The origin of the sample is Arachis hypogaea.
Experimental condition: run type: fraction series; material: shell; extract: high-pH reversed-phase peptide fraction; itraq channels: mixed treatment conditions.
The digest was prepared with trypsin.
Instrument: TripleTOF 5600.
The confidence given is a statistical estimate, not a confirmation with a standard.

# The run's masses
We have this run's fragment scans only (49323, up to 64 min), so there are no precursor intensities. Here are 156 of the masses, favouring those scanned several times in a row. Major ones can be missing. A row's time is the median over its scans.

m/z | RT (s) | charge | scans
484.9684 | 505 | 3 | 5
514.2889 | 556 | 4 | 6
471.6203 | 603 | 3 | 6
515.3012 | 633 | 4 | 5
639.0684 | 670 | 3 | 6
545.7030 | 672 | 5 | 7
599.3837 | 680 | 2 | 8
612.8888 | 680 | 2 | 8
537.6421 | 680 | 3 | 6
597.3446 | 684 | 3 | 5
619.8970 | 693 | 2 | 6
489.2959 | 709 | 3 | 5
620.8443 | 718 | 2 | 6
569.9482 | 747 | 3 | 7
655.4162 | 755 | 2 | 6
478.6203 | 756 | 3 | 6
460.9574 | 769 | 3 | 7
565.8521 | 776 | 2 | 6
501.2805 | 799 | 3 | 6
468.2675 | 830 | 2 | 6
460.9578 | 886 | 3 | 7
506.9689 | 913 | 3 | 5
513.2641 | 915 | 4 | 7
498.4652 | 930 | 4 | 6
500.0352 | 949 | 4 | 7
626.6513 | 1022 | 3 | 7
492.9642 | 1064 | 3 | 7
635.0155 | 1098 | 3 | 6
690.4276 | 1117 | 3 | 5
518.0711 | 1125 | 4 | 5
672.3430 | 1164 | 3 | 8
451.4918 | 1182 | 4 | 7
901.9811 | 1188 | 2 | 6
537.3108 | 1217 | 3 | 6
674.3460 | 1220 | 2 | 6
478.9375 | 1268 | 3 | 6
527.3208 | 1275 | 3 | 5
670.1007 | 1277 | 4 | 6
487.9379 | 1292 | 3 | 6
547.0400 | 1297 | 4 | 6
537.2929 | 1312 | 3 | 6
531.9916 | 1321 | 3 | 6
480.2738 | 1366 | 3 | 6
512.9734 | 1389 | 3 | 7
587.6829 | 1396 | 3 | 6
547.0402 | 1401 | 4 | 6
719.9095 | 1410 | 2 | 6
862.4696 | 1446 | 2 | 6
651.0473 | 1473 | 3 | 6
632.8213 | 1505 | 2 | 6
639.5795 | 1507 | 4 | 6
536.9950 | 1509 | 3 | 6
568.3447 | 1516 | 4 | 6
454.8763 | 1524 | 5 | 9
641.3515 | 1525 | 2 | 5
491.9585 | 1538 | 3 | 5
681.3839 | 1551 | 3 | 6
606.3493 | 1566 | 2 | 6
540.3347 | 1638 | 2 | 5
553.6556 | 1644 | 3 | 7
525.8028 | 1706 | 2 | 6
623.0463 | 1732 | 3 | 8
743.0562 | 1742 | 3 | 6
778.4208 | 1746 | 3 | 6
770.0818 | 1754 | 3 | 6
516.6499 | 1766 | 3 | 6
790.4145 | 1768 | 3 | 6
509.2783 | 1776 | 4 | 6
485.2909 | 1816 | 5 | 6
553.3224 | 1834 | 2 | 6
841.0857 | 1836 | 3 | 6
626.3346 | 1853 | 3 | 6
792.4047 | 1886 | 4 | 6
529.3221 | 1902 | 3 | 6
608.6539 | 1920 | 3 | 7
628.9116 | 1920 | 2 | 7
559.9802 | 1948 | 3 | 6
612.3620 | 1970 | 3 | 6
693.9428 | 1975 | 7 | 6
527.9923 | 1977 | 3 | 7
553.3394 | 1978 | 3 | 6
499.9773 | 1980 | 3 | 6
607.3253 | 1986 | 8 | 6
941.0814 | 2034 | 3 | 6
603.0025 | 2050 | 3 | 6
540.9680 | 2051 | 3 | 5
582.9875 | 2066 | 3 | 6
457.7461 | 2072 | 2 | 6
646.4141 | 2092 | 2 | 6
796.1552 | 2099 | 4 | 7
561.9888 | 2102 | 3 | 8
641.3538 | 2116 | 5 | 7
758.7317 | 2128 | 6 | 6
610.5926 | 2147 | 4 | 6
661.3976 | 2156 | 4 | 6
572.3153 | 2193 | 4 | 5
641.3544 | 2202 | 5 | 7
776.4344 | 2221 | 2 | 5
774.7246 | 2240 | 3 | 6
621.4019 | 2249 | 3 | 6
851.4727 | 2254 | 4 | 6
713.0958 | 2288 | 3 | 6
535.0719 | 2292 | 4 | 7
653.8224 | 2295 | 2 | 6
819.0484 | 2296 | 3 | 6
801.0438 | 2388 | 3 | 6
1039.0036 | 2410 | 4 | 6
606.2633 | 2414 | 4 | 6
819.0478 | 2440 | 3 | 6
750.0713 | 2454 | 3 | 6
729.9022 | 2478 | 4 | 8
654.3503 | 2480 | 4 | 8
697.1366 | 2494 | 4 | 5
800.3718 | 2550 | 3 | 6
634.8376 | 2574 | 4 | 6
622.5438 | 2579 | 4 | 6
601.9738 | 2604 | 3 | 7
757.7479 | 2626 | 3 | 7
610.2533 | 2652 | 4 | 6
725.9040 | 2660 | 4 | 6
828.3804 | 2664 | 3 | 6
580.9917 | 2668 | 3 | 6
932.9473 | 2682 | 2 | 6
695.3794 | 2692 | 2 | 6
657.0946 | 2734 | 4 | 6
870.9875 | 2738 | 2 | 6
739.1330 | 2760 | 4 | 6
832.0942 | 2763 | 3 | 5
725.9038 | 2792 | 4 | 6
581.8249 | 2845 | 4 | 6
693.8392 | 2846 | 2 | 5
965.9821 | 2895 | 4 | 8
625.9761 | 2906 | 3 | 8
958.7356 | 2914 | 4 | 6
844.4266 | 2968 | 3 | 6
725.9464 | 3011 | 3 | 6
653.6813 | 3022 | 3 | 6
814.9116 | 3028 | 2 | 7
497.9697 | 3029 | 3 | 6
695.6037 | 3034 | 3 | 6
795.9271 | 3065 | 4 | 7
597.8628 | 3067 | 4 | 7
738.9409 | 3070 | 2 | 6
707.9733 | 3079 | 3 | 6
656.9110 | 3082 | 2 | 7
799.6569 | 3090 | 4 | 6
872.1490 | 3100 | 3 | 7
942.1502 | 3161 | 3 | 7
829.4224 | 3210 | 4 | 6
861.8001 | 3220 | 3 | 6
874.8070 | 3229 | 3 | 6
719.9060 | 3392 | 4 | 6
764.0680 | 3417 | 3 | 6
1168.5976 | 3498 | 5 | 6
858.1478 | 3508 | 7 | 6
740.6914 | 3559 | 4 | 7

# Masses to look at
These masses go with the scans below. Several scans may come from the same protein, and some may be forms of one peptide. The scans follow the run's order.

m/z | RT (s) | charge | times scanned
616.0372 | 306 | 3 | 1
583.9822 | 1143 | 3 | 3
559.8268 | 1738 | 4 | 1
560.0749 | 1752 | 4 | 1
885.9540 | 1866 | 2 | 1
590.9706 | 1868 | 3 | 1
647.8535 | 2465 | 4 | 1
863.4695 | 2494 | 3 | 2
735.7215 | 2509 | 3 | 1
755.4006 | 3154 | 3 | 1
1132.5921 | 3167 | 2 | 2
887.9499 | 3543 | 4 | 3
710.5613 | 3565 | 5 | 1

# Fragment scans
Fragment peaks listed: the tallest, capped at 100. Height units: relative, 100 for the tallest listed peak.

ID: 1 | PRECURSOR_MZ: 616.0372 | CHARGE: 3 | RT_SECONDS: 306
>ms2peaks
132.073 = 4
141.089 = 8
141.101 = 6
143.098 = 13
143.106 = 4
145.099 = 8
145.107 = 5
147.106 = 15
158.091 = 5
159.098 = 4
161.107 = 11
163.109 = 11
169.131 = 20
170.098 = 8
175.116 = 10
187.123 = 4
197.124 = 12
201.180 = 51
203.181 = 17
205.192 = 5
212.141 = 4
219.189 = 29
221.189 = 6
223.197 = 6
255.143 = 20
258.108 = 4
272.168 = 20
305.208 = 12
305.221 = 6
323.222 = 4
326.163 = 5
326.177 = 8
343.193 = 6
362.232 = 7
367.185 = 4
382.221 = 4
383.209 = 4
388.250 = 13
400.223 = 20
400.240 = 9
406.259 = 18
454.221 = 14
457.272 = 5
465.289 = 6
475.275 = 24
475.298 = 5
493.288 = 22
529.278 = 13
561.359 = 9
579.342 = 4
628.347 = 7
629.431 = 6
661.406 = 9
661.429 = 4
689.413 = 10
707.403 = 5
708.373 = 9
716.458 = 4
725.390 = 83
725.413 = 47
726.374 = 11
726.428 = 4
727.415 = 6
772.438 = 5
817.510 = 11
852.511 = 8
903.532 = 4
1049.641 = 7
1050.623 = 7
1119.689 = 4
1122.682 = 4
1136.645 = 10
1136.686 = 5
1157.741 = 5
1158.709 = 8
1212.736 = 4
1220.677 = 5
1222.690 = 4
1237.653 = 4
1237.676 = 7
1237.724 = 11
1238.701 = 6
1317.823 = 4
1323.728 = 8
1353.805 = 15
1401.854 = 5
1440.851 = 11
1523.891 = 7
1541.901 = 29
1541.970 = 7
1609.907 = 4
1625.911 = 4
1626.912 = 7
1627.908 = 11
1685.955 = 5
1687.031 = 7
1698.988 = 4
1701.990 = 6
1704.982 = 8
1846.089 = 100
ID: (+304.21)-TSPVK(+304.21)PVEQPR (99%)
Protein: G3BP-like protein (Ahy_A03g010828, A0A445DNN3)
Assigned peaks: 1846.089 [precursor]; 725.390 [y(6)]; 475.275 [b(2)-H2O]; 493.288 [b(2)]; 400.223 [y(3)]; 255.143 [y(2)-NH3]; 272.168 [y(2)]; 406.259 [b(1)]; 1353.805 [y(9)]; 529.278 [y(4)]; 305.208 [intact tag]; 1440.851 [y(10)]; 175.116 [y(1)]; 689.413 [b(4)]; 561.359 [b(5)++]; 708.373 [y(6)-NH3]; 628.347 [y(5)]; 465.289 [a(2)]; 158.091 [y(1)-NH3]; 383.209 [y(3)-NH3]; 579.342 [y(7)++]; 716.458 [internal SPVK(+304.21)]; 1317.823 [b(7)]

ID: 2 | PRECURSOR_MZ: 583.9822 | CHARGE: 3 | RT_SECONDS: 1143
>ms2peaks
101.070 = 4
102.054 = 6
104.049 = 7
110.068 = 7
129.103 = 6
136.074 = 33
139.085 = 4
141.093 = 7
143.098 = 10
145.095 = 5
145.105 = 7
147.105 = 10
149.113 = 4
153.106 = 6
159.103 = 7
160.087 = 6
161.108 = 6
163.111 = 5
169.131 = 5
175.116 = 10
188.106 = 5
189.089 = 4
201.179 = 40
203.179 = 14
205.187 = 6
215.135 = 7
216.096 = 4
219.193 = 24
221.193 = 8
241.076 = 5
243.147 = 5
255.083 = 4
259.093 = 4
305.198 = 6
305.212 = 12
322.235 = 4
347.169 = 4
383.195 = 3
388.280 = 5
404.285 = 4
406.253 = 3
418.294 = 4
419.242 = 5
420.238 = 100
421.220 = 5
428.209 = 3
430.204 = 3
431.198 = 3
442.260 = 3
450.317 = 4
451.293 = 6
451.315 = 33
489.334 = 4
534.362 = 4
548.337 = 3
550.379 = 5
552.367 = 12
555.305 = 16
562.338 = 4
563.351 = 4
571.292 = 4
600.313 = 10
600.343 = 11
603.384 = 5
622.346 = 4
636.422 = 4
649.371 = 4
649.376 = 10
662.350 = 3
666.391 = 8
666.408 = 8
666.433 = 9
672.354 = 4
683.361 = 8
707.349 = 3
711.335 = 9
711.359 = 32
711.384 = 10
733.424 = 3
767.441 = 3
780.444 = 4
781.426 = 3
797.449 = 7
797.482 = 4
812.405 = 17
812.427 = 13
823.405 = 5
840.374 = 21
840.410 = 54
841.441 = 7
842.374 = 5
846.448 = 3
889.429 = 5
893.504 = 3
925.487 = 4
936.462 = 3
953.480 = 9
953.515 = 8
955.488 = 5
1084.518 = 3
ID: (+304.21)-DYQELMNTK(+304.21) (99%)
Protein: Keratin, type II cytoskeletal 1 (KRT1, P04264, Homo sapiens) (or a close relative), a common contaminant
Assigned peaks: 420.238 [b(1)]; 840.410 [b(4)]; 136.074 [Y immonium]; 451.315 [y(1)]; 711.359 [b(3)]; 812.405 [a(4)]; 555.305 [a(2)]; 305.212 [intact tag]; 552.367 [y(2)]; 649.376 [y(3)-NH3]; 953.480 [b(5)]; 683.361 [a(3)]; 666.408 [y(3)]; 797.449 [y(4)]; 102.054 [E immonium]; 925.487 [a(5)]; 101.070 [Q immonium]; 534.362 [y(2)-H2O]; 893.504 [y(5)-NH3]; 936.462 [b(5)-NH3]; 1084.518 [b(6)]

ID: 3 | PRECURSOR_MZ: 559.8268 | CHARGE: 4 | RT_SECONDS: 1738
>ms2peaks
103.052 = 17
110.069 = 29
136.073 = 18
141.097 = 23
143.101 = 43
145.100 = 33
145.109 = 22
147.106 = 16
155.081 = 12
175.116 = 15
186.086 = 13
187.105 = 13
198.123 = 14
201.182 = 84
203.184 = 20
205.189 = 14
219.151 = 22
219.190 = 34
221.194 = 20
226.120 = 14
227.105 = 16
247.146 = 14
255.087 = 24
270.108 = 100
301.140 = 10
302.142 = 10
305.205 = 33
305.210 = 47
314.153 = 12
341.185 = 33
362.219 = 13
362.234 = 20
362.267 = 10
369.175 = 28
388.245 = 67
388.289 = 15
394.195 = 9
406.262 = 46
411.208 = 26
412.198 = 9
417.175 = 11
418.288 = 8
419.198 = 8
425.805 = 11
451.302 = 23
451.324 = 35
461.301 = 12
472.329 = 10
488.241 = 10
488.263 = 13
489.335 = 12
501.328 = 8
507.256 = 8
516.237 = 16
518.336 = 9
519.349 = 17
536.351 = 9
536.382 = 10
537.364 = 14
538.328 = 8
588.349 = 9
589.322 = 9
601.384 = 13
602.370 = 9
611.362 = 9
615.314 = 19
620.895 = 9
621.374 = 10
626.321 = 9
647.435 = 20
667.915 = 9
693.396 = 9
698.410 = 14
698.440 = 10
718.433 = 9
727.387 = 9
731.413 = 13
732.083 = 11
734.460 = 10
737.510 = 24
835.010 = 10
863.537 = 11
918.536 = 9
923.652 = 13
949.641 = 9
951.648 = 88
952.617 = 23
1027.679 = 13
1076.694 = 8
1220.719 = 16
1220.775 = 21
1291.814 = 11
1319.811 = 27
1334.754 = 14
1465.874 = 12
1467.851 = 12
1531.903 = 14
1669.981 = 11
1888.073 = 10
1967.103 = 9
ID: (+304.21)-K(+304.21)LPEEEFGPEIAIR (35%)
Protein: Nucleotide-diphospho-sugar transferase domain-containing protein (Ahy_B10g100329, A0A444WW81), if the peptide is right
Assigned peaks: 305.210 [intact tag]; 737.510 [b(1)]; 175.116 [y(1)]; 698.410 [y(6)]; 1334.754 [b(6)]; 425.805 [b(2)++]; 472.329 [y(4)]; 1076.694 [b(4)]

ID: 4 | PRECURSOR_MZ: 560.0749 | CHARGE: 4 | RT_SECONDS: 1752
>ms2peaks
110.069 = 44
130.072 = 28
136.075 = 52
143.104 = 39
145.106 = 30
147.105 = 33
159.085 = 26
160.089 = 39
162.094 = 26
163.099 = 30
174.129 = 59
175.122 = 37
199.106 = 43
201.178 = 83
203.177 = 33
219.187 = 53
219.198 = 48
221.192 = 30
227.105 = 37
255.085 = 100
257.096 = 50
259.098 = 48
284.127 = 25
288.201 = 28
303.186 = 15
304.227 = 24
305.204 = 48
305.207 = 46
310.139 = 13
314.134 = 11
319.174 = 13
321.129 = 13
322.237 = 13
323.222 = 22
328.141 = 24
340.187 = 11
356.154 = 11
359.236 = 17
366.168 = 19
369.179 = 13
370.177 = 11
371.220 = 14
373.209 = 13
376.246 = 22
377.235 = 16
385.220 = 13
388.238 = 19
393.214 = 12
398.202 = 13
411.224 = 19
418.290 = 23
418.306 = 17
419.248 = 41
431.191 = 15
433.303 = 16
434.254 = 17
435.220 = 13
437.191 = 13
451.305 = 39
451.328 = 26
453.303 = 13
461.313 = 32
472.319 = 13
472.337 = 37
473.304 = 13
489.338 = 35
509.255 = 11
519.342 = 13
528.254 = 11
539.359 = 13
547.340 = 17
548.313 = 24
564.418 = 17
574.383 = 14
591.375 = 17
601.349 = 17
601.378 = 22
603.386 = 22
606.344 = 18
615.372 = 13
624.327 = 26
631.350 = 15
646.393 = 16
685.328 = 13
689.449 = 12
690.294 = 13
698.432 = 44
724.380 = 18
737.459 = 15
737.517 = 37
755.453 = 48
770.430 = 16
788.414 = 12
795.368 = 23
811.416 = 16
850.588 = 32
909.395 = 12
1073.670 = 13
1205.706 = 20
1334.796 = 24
ID: (+304.21)-K(+304.21)LPEEEFGPEIAIR with an M+1 precursor (90%)
Protein: Nucleotide-diphospho-sugar transferase domain-containing protein (Ahy_B10g100329, A0A444WW81)
Assigned peaks: 755.453 [y(7)]; 698.432 [y(6)]; 737.517 [b(1)]; 175.122 [y(1)]; 850.588 [b(2)]; 288.201 [y(2)]; 1334.796 [b(6)]; 601.378 [y(5)]; 603.386 [b(5)++]; 359.236 [y(3)]; 685.328 [y(12)-NH3++]; 472.319 [y(4)]

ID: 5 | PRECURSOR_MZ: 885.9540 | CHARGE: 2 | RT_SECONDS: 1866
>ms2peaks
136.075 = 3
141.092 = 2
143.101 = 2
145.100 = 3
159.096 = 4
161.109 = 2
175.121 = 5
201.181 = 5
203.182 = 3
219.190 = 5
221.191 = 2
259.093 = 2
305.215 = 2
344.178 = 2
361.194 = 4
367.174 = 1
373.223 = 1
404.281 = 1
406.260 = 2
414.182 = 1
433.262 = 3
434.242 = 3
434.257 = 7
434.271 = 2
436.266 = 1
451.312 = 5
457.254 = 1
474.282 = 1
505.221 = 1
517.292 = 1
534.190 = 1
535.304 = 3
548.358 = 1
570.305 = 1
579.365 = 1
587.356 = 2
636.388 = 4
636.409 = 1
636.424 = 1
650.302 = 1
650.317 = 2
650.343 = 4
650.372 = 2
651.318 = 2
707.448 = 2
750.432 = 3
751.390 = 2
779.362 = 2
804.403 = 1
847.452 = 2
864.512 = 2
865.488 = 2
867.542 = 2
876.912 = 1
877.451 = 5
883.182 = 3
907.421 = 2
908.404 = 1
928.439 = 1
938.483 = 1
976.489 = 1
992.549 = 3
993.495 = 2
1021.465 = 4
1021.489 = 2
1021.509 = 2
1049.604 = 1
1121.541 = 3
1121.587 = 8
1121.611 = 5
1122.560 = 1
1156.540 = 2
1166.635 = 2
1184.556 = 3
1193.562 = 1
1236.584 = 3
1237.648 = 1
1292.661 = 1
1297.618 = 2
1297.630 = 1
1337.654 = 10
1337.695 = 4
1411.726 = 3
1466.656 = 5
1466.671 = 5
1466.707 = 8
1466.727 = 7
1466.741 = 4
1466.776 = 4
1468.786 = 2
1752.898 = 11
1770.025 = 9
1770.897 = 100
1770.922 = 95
ID: (+304.21)-ETDEQNYLLWR (99%)
Protein: CAF17 C-terminal domain-containing protein (Ahy_B05g079077, A0A444Z8X5)
Assigned peaks: 1770.897 [precursor]; 1337.654 [y(10)]; 1121.587 [y(8)]; 434.257 [b(1)]; 877.451 [precursor-NH3++]; 175.121 [y(1)]; 650.343 [b(3)]; 1021.465 [b(6)]; 361.194 [y(2)]; 992.549 [y(7)]; 1236.584 [y(9)]; 136.075 [Y immonium]; 535.304 [b(2)]; 1184.556 [b(7)]; 750.432 [y(5)]; 406.260 [a(1)]; 1297.618 [b(8)]; 587.356 [y(4)]; 907.421 [b(5)]; 779.362 [b(4)]; 847.452 [y(6)-NH3]; 305.215 [intact tag]; 344.178 [y(2)-NH3]; 1156.540 [a(7)]; 474.282 [y(3)]; 517.292 [b(2)-H2O]; 457.254 [y(3)-NH3]

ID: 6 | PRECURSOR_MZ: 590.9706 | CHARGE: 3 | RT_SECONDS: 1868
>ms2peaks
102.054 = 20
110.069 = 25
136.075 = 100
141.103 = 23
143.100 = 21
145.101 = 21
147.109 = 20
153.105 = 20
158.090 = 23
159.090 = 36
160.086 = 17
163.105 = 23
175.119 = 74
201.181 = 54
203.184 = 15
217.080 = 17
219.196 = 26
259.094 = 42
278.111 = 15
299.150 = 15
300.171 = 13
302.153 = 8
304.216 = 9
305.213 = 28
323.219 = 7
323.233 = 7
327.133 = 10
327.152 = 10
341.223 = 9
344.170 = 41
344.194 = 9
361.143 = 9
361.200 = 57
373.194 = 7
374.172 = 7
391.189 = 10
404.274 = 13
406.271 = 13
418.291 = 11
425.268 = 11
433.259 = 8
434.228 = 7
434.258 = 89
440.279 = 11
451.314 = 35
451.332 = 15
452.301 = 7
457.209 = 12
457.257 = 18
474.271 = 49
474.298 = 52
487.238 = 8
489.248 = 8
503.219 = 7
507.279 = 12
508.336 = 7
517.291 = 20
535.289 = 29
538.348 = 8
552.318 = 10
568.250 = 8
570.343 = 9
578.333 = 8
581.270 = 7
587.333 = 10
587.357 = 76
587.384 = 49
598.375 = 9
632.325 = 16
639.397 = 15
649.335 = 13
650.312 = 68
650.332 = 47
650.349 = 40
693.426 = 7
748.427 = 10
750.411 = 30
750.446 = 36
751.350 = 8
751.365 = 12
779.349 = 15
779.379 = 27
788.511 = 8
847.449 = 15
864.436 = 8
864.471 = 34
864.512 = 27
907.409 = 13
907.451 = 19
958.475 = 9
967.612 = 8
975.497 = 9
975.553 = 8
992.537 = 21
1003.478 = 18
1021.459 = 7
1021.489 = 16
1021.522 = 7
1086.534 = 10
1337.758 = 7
Same neutral mass as scan 5, at another charge and at about the same time. Recurring here: that scan's b(1), b(3), b(4), b(6), y(1), y(2), y(4) and y(7).
ID: (+304.21)-ETDEQNYLLWR (99%)
Protein: CAF17 C-terminal domain-containing protein (Ahy_B05g079077, A0A444Z8X5)
Assigned peaks: 136.075 [Y immonium]; 434.258 [b(1)]; 587.357 [y(4)]; 175.119 [y(1)]; 361.200 [y(2)]; 650.332 [b(3)]; 344.170 [y(2)-NH3]; 159.090 [W immonium]; 864.471 [y(6)]; 305.213 [intact tag]; 779.379 [b(4)]; 158.090 [y(1)-NH3]; 992.537 [y(7)]; 102.054 [E immonium]; 517.291 [b(2)-H2O]; 1003.478 [b(6)-H2O]; 457.257 [y(3)-NH3]; 632.325 [b(3)-H2O]; 847.449 [y(6)-NH3]; 975.497 [y(7)-NH3]; 570.343 [y(4)-NH3]; 1021.459 [b(6)]

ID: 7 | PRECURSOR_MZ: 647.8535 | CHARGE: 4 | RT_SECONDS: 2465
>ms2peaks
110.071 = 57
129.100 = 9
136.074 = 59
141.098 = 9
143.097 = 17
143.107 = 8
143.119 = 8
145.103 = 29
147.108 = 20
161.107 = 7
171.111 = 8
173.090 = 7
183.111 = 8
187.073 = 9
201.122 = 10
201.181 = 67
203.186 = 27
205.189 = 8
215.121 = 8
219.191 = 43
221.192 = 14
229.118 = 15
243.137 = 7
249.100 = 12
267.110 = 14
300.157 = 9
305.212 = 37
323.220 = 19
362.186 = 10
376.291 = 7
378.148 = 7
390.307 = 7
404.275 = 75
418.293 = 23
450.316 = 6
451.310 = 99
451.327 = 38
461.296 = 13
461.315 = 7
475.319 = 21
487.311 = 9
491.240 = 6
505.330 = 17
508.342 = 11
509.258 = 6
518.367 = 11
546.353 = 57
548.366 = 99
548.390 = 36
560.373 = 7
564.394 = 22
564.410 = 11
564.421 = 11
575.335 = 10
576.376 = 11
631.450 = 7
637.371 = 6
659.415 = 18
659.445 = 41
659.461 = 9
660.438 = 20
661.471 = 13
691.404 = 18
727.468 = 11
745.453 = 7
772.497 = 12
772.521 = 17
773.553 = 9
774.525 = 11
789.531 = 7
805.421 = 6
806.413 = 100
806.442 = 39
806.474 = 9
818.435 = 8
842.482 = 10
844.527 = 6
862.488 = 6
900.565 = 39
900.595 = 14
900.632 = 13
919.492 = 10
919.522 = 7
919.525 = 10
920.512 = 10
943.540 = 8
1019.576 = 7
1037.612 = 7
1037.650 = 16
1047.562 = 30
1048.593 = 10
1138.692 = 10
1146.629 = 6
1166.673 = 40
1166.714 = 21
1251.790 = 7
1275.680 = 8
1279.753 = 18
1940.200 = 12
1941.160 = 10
ID: (+304.21)-VTADDLQVEGIEATDYLK(+304.21) (99%)
Protein: Sucrose synthase (Ahy_B05g075716, A0A444Z1T8)
Assigned peaks: 806.413 [b(5)]; 451.310 [y(1)]; 548.366 [a(3)]; 404.275 [b(1)]; 136.074 [Y immonium]; 305.212 [intact tag]; 1047.562 [b(7)]; 691.404 [b(4)]; 505.330 [b(2)]; 564.410 [y(2)]; 727.468 [y(3)]; 576.376 [b(3)]; 842.482 [y(4)]; 919.492 [b(6)]; 300.157 [internal EGI]; 487.311 [b(2)-H2O]; 943.540 [y(5)]; 1275.680 [b(9)]; 376.291 [a(1)]; 1146.629 [b(8)]

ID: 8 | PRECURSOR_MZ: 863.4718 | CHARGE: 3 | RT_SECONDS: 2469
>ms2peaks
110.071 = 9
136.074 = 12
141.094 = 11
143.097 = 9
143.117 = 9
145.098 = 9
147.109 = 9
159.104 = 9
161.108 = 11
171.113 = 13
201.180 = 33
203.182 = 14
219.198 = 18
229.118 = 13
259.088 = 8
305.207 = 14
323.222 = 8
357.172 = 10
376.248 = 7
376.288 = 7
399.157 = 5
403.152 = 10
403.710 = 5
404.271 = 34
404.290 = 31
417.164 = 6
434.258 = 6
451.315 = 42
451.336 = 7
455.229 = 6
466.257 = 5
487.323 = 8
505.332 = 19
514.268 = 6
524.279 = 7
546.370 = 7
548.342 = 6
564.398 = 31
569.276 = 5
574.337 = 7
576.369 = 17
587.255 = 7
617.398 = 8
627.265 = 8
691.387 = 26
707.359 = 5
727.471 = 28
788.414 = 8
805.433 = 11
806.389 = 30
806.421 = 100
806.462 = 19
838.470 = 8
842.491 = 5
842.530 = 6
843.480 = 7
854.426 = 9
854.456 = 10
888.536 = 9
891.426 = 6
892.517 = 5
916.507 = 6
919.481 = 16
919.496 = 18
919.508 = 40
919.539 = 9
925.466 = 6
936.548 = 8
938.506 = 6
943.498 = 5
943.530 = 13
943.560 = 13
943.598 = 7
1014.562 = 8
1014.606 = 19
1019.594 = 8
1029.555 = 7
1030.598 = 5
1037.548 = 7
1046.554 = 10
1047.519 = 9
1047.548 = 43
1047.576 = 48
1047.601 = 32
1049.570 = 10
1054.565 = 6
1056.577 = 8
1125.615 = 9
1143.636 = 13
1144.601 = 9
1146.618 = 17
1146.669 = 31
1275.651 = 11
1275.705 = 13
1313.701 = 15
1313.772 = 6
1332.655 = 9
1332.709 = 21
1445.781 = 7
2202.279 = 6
Same neutral mass as scan 7, at another charge and at about the same time. Shared peaks include that scan's b(6), b(7), b(8), y(1), y(2), y(3), y(4) and y(5).
ID: (+304.21)-VTADDLQVEGIEATDYLK(+304.21) (99%)
Protein: Sucrose synthase (Ahy_B05g075716, A0A444Z1T8)
Assigned peaks: 806.421 [b(5)]; 1047.576 [b(7)]; 451.315 [y(1)]; 919.508 [b(6)]; 564.398 [y(2)]; 727.471 [y(3)]; 691.387 [b(4)]; 1332.709 [b(10)]; 505.332 [b(2)]; 576.369 [b(3)]; 1146.618 [b(8)]; 1313.701 [y(9)]; 943.530 [y(5)]; 1143.636 [y(7)]; 136.074 [Y immonium]; 1275.651 [b(9)]; 1125.615 [y(7)-H2O]; 487.323 [b(2)-H2O]; 1014.562 [y(6)]; 788.414 [b(5)-H2O]; 1445.781 [b(11)]; 376.288 [a(1)]; 1029.555 [b(7)-H2O]; 417.164 [internal EATD]; 842.491 [y(4)]

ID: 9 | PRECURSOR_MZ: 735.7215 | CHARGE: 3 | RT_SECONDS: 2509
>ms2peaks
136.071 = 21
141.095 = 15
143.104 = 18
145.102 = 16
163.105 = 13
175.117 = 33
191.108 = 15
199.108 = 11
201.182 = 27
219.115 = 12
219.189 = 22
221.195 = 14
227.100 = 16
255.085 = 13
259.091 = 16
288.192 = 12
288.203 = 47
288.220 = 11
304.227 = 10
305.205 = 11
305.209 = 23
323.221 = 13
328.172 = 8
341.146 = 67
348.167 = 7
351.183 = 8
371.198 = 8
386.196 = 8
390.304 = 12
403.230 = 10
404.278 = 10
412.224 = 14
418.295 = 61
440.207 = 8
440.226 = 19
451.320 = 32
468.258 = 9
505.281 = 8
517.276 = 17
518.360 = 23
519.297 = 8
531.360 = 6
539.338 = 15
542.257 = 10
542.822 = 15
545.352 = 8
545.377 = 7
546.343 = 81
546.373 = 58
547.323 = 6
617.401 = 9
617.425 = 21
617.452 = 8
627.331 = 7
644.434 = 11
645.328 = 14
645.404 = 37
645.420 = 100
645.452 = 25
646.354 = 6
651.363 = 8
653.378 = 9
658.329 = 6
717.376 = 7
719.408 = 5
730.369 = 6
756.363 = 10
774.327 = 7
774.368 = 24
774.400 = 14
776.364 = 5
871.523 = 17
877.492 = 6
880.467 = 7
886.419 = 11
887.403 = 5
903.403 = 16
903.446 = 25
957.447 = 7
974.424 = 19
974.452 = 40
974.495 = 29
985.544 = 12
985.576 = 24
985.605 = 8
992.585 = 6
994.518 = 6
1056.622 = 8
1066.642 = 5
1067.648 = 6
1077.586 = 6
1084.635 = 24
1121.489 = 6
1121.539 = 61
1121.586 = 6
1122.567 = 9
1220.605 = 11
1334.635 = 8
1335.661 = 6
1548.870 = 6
ID: (+304.21)-LQVPENVFAEEQNDLR (99%)
Protein: PsbP C-terminal domain-containing protein (Ahy_A02g009631, A0A445EHP2)
Assigned peaks: 645.420 [b(3)]; 341.146 [internal PEN]; 1121.539 [y(9)]; 418.295 [b(1)]; 288.203 [y(2)]; 974.452 [y(8)]; 175.117 [y(1)]; 985.576 [b(6)]; 774.368 [y(6)]; 1084.635 [b(7)]; 518.360 [a(2)]; 617.425 [a(3)]; 871.523 [b(5)]; 517.276 [y(4)]; 903.403 [y(7)]; 645.328 [y(5)]; 390.304 [a(1)]; 1220.605 [y(10)]; 756.363 [y(6)-H2O]; 403.230 [y(3)]; 1334.635 [y(11)]; 627.331 [y(5)-H2O]

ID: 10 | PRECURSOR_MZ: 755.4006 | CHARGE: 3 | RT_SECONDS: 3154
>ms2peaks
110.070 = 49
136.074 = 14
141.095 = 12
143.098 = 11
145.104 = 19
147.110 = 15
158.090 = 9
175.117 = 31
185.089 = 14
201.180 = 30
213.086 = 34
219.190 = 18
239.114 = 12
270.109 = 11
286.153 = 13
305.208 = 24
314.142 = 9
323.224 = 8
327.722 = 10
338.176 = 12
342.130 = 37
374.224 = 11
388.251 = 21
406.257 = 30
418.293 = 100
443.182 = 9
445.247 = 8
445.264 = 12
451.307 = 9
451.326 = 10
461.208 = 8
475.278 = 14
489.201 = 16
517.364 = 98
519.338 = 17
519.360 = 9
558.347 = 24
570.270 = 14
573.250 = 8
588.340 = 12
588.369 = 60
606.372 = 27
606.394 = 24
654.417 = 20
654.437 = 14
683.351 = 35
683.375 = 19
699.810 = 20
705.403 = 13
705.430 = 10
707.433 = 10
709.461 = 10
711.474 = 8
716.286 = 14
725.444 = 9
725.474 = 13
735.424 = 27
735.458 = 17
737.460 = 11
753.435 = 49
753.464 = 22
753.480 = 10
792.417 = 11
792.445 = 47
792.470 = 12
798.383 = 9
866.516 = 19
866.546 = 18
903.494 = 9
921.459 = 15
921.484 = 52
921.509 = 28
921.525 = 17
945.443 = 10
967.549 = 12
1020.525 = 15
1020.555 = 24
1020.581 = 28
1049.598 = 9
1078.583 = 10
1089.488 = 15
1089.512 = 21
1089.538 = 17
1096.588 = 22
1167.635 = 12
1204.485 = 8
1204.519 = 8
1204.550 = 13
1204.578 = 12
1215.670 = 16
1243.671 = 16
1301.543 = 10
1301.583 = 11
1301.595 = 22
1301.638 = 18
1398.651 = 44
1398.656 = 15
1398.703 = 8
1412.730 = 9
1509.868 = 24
ID: (+304.21)-TISFIPPDGSFDLMTYR (90%)
Protein: MHD domain-containing protein (Ahy_A03g011140, A0A445DPR4)
Assigned peaks: 588.369 [b(3)-H2O]; 753.435 [b(4)]; 1398.651 [y(12)]; 683.351 [y(5)]; 175.117 [y(1)]; 406.257 [b(1)]; 606.372 [b(3)]; 735.424 [b(4)-H2O]; 305.208 [intact tag]; 1089.512 [y(9)]; 699.810 [y(12)++]; 866.516 [b(5)]; 519.338 [b(2)]; 921.459 [y(16)-NH3++]; 570.270 [y(4)]; 136.074 [Y immonium]; 338.176 [y(2)]; 1301.583 [y(11)]; 945.443 [y(7)]; 798.383 [y(6)]; 158.090 [y(1)-NH3]; 725.444 [a(4)]; 1204.519 [y(10)]
Another precursor seems to contribute: (+304.21)-IVHTPDEFVESFLAAQR [z=3] - 445.247 [y(4)]; 517.364 [b(2)]; 654.417 [b(3)]; 705.403 [y(6)]; 967.549 [b(6)]; 1096.588 [b(7)]

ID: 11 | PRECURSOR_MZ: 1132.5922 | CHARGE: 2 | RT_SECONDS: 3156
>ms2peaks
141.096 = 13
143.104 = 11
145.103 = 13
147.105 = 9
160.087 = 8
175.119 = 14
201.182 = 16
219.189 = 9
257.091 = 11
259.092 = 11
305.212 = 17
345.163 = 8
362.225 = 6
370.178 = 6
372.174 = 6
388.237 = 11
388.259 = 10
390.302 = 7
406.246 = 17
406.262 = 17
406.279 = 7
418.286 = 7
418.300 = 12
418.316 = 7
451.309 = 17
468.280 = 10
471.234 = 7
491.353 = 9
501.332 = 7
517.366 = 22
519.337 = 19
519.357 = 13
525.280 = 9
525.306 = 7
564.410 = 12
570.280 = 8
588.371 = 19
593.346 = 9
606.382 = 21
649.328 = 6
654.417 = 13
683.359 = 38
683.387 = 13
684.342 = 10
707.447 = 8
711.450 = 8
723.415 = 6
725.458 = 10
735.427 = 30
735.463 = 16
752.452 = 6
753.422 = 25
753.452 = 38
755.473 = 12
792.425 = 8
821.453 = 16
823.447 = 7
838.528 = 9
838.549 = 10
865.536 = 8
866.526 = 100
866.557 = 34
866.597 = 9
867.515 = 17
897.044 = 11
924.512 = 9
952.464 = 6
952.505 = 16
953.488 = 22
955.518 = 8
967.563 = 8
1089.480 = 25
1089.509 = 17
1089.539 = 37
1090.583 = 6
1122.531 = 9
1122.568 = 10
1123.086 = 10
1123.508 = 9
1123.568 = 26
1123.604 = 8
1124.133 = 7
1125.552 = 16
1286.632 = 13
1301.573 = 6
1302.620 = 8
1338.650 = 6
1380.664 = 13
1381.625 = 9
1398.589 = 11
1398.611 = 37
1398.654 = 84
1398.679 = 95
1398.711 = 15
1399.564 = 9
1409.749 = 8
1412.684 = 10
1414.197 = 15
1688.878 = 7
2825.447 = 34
Same neutral mass as scan 10, in a different charge state and at about the same time. Recurring here: scan 10's b(4), b(5), y(1), y(4), y(5), y(9), y(11) and y(12).
ID: (+304.21)-TISFIPPDGSFDLMTYR (99%)
Protein: MHD domain-containing protein (Ahy_A03g011140, A0A445DPR4)
Assigned peaks: 866.526 [b(5)]; 1398.654 [y(12)]; 683.359 [y(5)]; 753.452 [b(4)]; 735.427 [b(4)-H2O]; 1123.568 [precursor-H2O++]; 606.382 [b(3)]; 519.337 [b(2)]; 588.371 [b(3)-H2O]; 406.262 [b(1)]; 305.212 [intact tag]; 1089.509 [y(9)]; 175.119 [y(1)]; 725.458 [a(4)]; 491.353 [a(2)]; 1381.625 [y(12)-NH3]; 570.280 [y(4)]; 501.332 [b(2)-H2O]; 1301.573 [y(11)]

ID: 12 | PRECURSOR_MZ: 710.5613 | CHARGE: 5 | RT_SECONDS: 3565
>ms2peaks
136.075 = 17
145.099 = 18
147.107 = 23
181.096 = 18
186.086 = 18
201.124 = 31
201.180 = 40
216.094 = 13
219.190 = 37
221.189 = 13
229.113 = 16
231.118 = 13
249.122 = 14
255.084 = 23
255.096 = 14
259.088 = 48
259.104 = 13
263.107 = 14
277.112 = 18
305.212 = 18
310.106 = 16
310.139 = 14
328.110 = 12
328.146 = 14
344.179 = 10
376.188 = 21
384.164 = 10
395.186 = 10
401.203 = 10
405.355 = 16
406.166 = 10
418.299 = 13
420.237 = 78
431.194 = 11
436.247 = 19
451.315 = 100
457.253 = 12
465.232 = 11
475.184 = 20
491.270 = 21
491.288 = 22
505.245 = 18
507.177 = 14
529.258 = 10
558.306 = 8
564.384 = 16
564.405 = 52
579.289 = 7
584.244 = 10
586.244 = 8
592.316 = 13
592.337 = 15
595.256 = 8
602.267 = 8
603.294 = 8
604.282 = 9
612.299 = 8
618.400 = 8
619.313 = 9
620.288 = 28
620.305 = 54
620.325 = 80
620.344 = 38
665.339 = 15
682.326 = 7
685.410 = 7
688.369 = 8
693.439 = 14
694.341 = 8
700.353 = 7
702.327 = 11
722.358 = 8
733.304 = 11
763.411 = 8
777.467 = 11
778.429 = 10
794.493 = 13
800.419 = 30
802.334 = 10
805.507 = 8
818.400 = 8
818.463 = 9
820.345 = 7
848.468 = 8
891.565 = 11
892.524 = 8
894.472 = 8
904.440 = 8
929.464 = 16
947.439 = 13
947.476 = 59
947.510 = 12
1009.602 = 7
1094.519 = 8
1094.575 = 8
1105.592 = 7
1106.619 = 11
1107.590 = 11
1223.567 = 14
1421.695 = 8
ID: (+304.21)-DAEPTEFEESIGQALFDLENTNTELK(+304.21) (90%)
Protein: 40S ribosomal protein S7 (Ahy_B05g075091, A0A444Z0F7)
Assigned peaks: 451.315 [y(1)]; 620.325 [b(3)]; 420.237 [b(1)]; 947.476 [b(6)]; 564.405 [y(2)]; 800.419 [b(5)-H2O]; 491.270 [b(2)]; 376.188 [internal LFD]; 305.212 [intact tag]; 929.464 [b(6)-H2O]; 1223.567 [b(8)]; 693.439 [y(3)]; 592.316 [a(3)]; 794.493 [y(4)]; 733.304 [internal PTEFEE]; 777.467 [y(4)-NH3]; 1106.619 [y(7)-NH3]; 344.179 [internal TEL]; 1094.519 [b(7)]; 818.400 [b(5)]; 1105.592 [y(7)-H2O]; 1009.602 [y(6)]

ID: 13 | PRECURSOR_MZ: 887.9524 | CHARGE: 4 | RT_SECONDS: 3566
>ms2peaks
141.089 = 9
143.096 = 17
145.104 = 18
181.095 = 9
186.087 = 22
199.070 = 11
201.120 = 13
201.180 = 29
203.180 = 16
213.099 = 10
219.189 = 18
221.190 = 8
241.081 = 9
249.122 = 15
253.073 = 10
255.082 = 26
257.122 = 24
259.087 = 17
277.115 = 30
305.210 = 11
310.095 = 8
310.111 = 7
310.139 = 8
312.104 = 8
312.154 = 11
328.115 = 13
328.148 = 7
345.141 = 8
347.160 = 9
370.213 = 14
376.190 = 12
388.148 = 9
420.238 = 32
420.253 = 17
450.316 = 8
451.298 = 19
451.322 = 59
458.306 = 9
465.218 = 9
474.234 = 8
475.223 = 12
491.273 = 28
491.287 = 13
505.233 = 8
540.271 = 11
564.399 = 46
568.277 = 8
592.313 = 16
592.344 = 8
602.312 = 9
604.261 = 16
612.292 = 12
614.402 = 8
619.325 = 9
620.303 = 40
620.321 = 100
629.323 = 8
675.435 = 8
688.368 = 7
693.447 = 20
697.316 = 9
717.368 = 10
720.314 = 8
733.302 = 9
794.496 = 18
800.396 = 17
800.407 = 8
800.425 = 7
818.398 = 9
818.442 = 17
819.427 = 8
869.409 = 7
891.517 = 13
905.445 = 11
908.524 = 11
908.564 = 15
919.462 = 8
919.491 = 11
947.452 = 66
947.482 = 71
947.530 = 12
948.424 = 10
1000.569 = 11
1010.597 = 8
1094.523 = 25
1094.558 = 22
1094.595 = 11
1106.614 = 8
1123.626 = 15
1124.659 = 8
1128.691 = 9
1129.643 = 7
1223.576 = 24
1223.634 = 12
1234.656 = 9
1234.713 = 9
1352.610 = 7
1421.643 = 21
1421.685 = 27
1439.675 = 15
Same neutral mass as scan 12, at another charge and at about the same time. Recurring here: scan 12's b(2), b(3), b(7), b(8), y(1), y(2), y(3) and y(4).
ID: (+304.21)-DAEPTEFEESIGQALFDLENTNTELK(+304.21) (99%)
Protein: 40S ribosomal protein S7 (Ahy_B05g075091, A0A444Z0F7)
Assigned peaks: 620.321 [b(3)]; 947.452 [b(6)]; 451.322 [y(1)]; 564.399 [y(2)]; 420.238 [b(1)]; 491.273 [b(2)]; 1094.523 [b(7)]; 1223.576 [b(8)]; 257.122 [internal GQA]; 1421.643 [b(10)-H2O]; 693.447 [y(3)]; 794.496 [y(4)]; 592.313 [a(3)]; 604.261 [internal PTEFE]; 1123.626 [y(7)]; 1439.675 [b(10)]; 891.517 [y(5)-NH3]; 908.524 [y(5)]; 305.210 [intact tag]; 717.368 [b(4)]; 602.312 [b(3)-H2O]; 733.302 [internal PTEFEE]; 1234.656 [y(8)-H2O]; 919.462 [a(6)]; 1106.614 [y(7)-NH3]; 345.141 [internal ENT]; 675.435 [y(3)-H2O]; 800.407 [b(5)-H2O]; 310.139 [internal EPT-H2O]; 328.148 [internal EPT]; 1352.610 [b(9)]

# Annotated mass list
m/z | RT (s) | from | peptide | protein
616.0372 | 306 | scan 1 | (+304.21)-TSPVK(+304.21)PVEQPR | G3BP-like protein (A0A445DNN3)
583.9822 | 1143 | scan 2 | (+304.21)-DYQELMNTK(+304.21) | KRT1 of Homo sapiens (or a close relative), a contaminant
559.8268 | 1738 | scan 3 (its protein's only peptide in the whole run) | (+304.21)-K(+304.21)LPEEEFGPEIAIR (only a guess) | Nucleotide-diphospho-sugar transferase domain-containing protein (A0A444WW81), if the peptide is right (rests on one peptide)
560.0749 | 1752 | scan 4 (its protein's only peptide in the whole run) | (+304.21)-K(+304.21)LPEEEFGPEIAIR with an M+1 precursor | Nucleotide-diphospho-sugar transferase domain-containing protein (A0A444WW81) (rests on one peptide)
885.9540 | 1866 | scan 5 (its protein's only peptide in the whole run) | (+304.21)-ETDEQNYLLWR | CAF17 C-terminal domain-containing protein (A0A444Z8X5) (rests on one peptide)
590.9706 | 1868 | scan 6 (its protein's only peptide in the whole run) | (+304.21)-ETDEQNYLLWR | CAF17 C-terminal domain-containing protein (A0A444Z8X5) (rests on one peptide)
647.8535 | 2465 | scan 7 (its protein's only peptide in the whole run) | (+304.21)-VTADDLQVEGIEATDYLK(+304.21) | Sucrose synthase (A0A444Z1T8) (rests on one peptide)
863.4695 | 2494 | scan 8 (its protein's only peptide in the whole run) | (+304.21)-VTADDLQVEGIEATDYLK(+304.21) | Sucrose synthase (A0A444Z1T8) (rests on one peptide)
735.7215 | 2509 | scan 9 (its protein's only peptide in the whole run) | (+304.21)-LQVPENVFAEEQNDLR | PsbP C-terminal domain-containing protein (A0A445EHP2) (rests on one peptide)
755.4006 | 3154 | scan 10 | (+304.21)-TISFIPPDGSFDLMTYR | MHD domain-containing protein (A0A445DPR4)
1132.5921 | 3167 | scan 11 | (+304.21)-TISFIPPDGSFDLMTYR | MHD domain-containing protein (A0A445DPR4)
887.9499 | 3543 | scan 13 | (+304.21)-DAEPTEFEESIGQALFDLENTNTELK(+304.21) | 40S ribosomal protein S7 (A0A444Z0F7)
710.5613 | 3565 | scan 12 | (+304.21)-DAEPTEFEESIGQALFDLENTNTELK(+304.21) | 40S ribosomal protein S7 (A0A444Z0F7)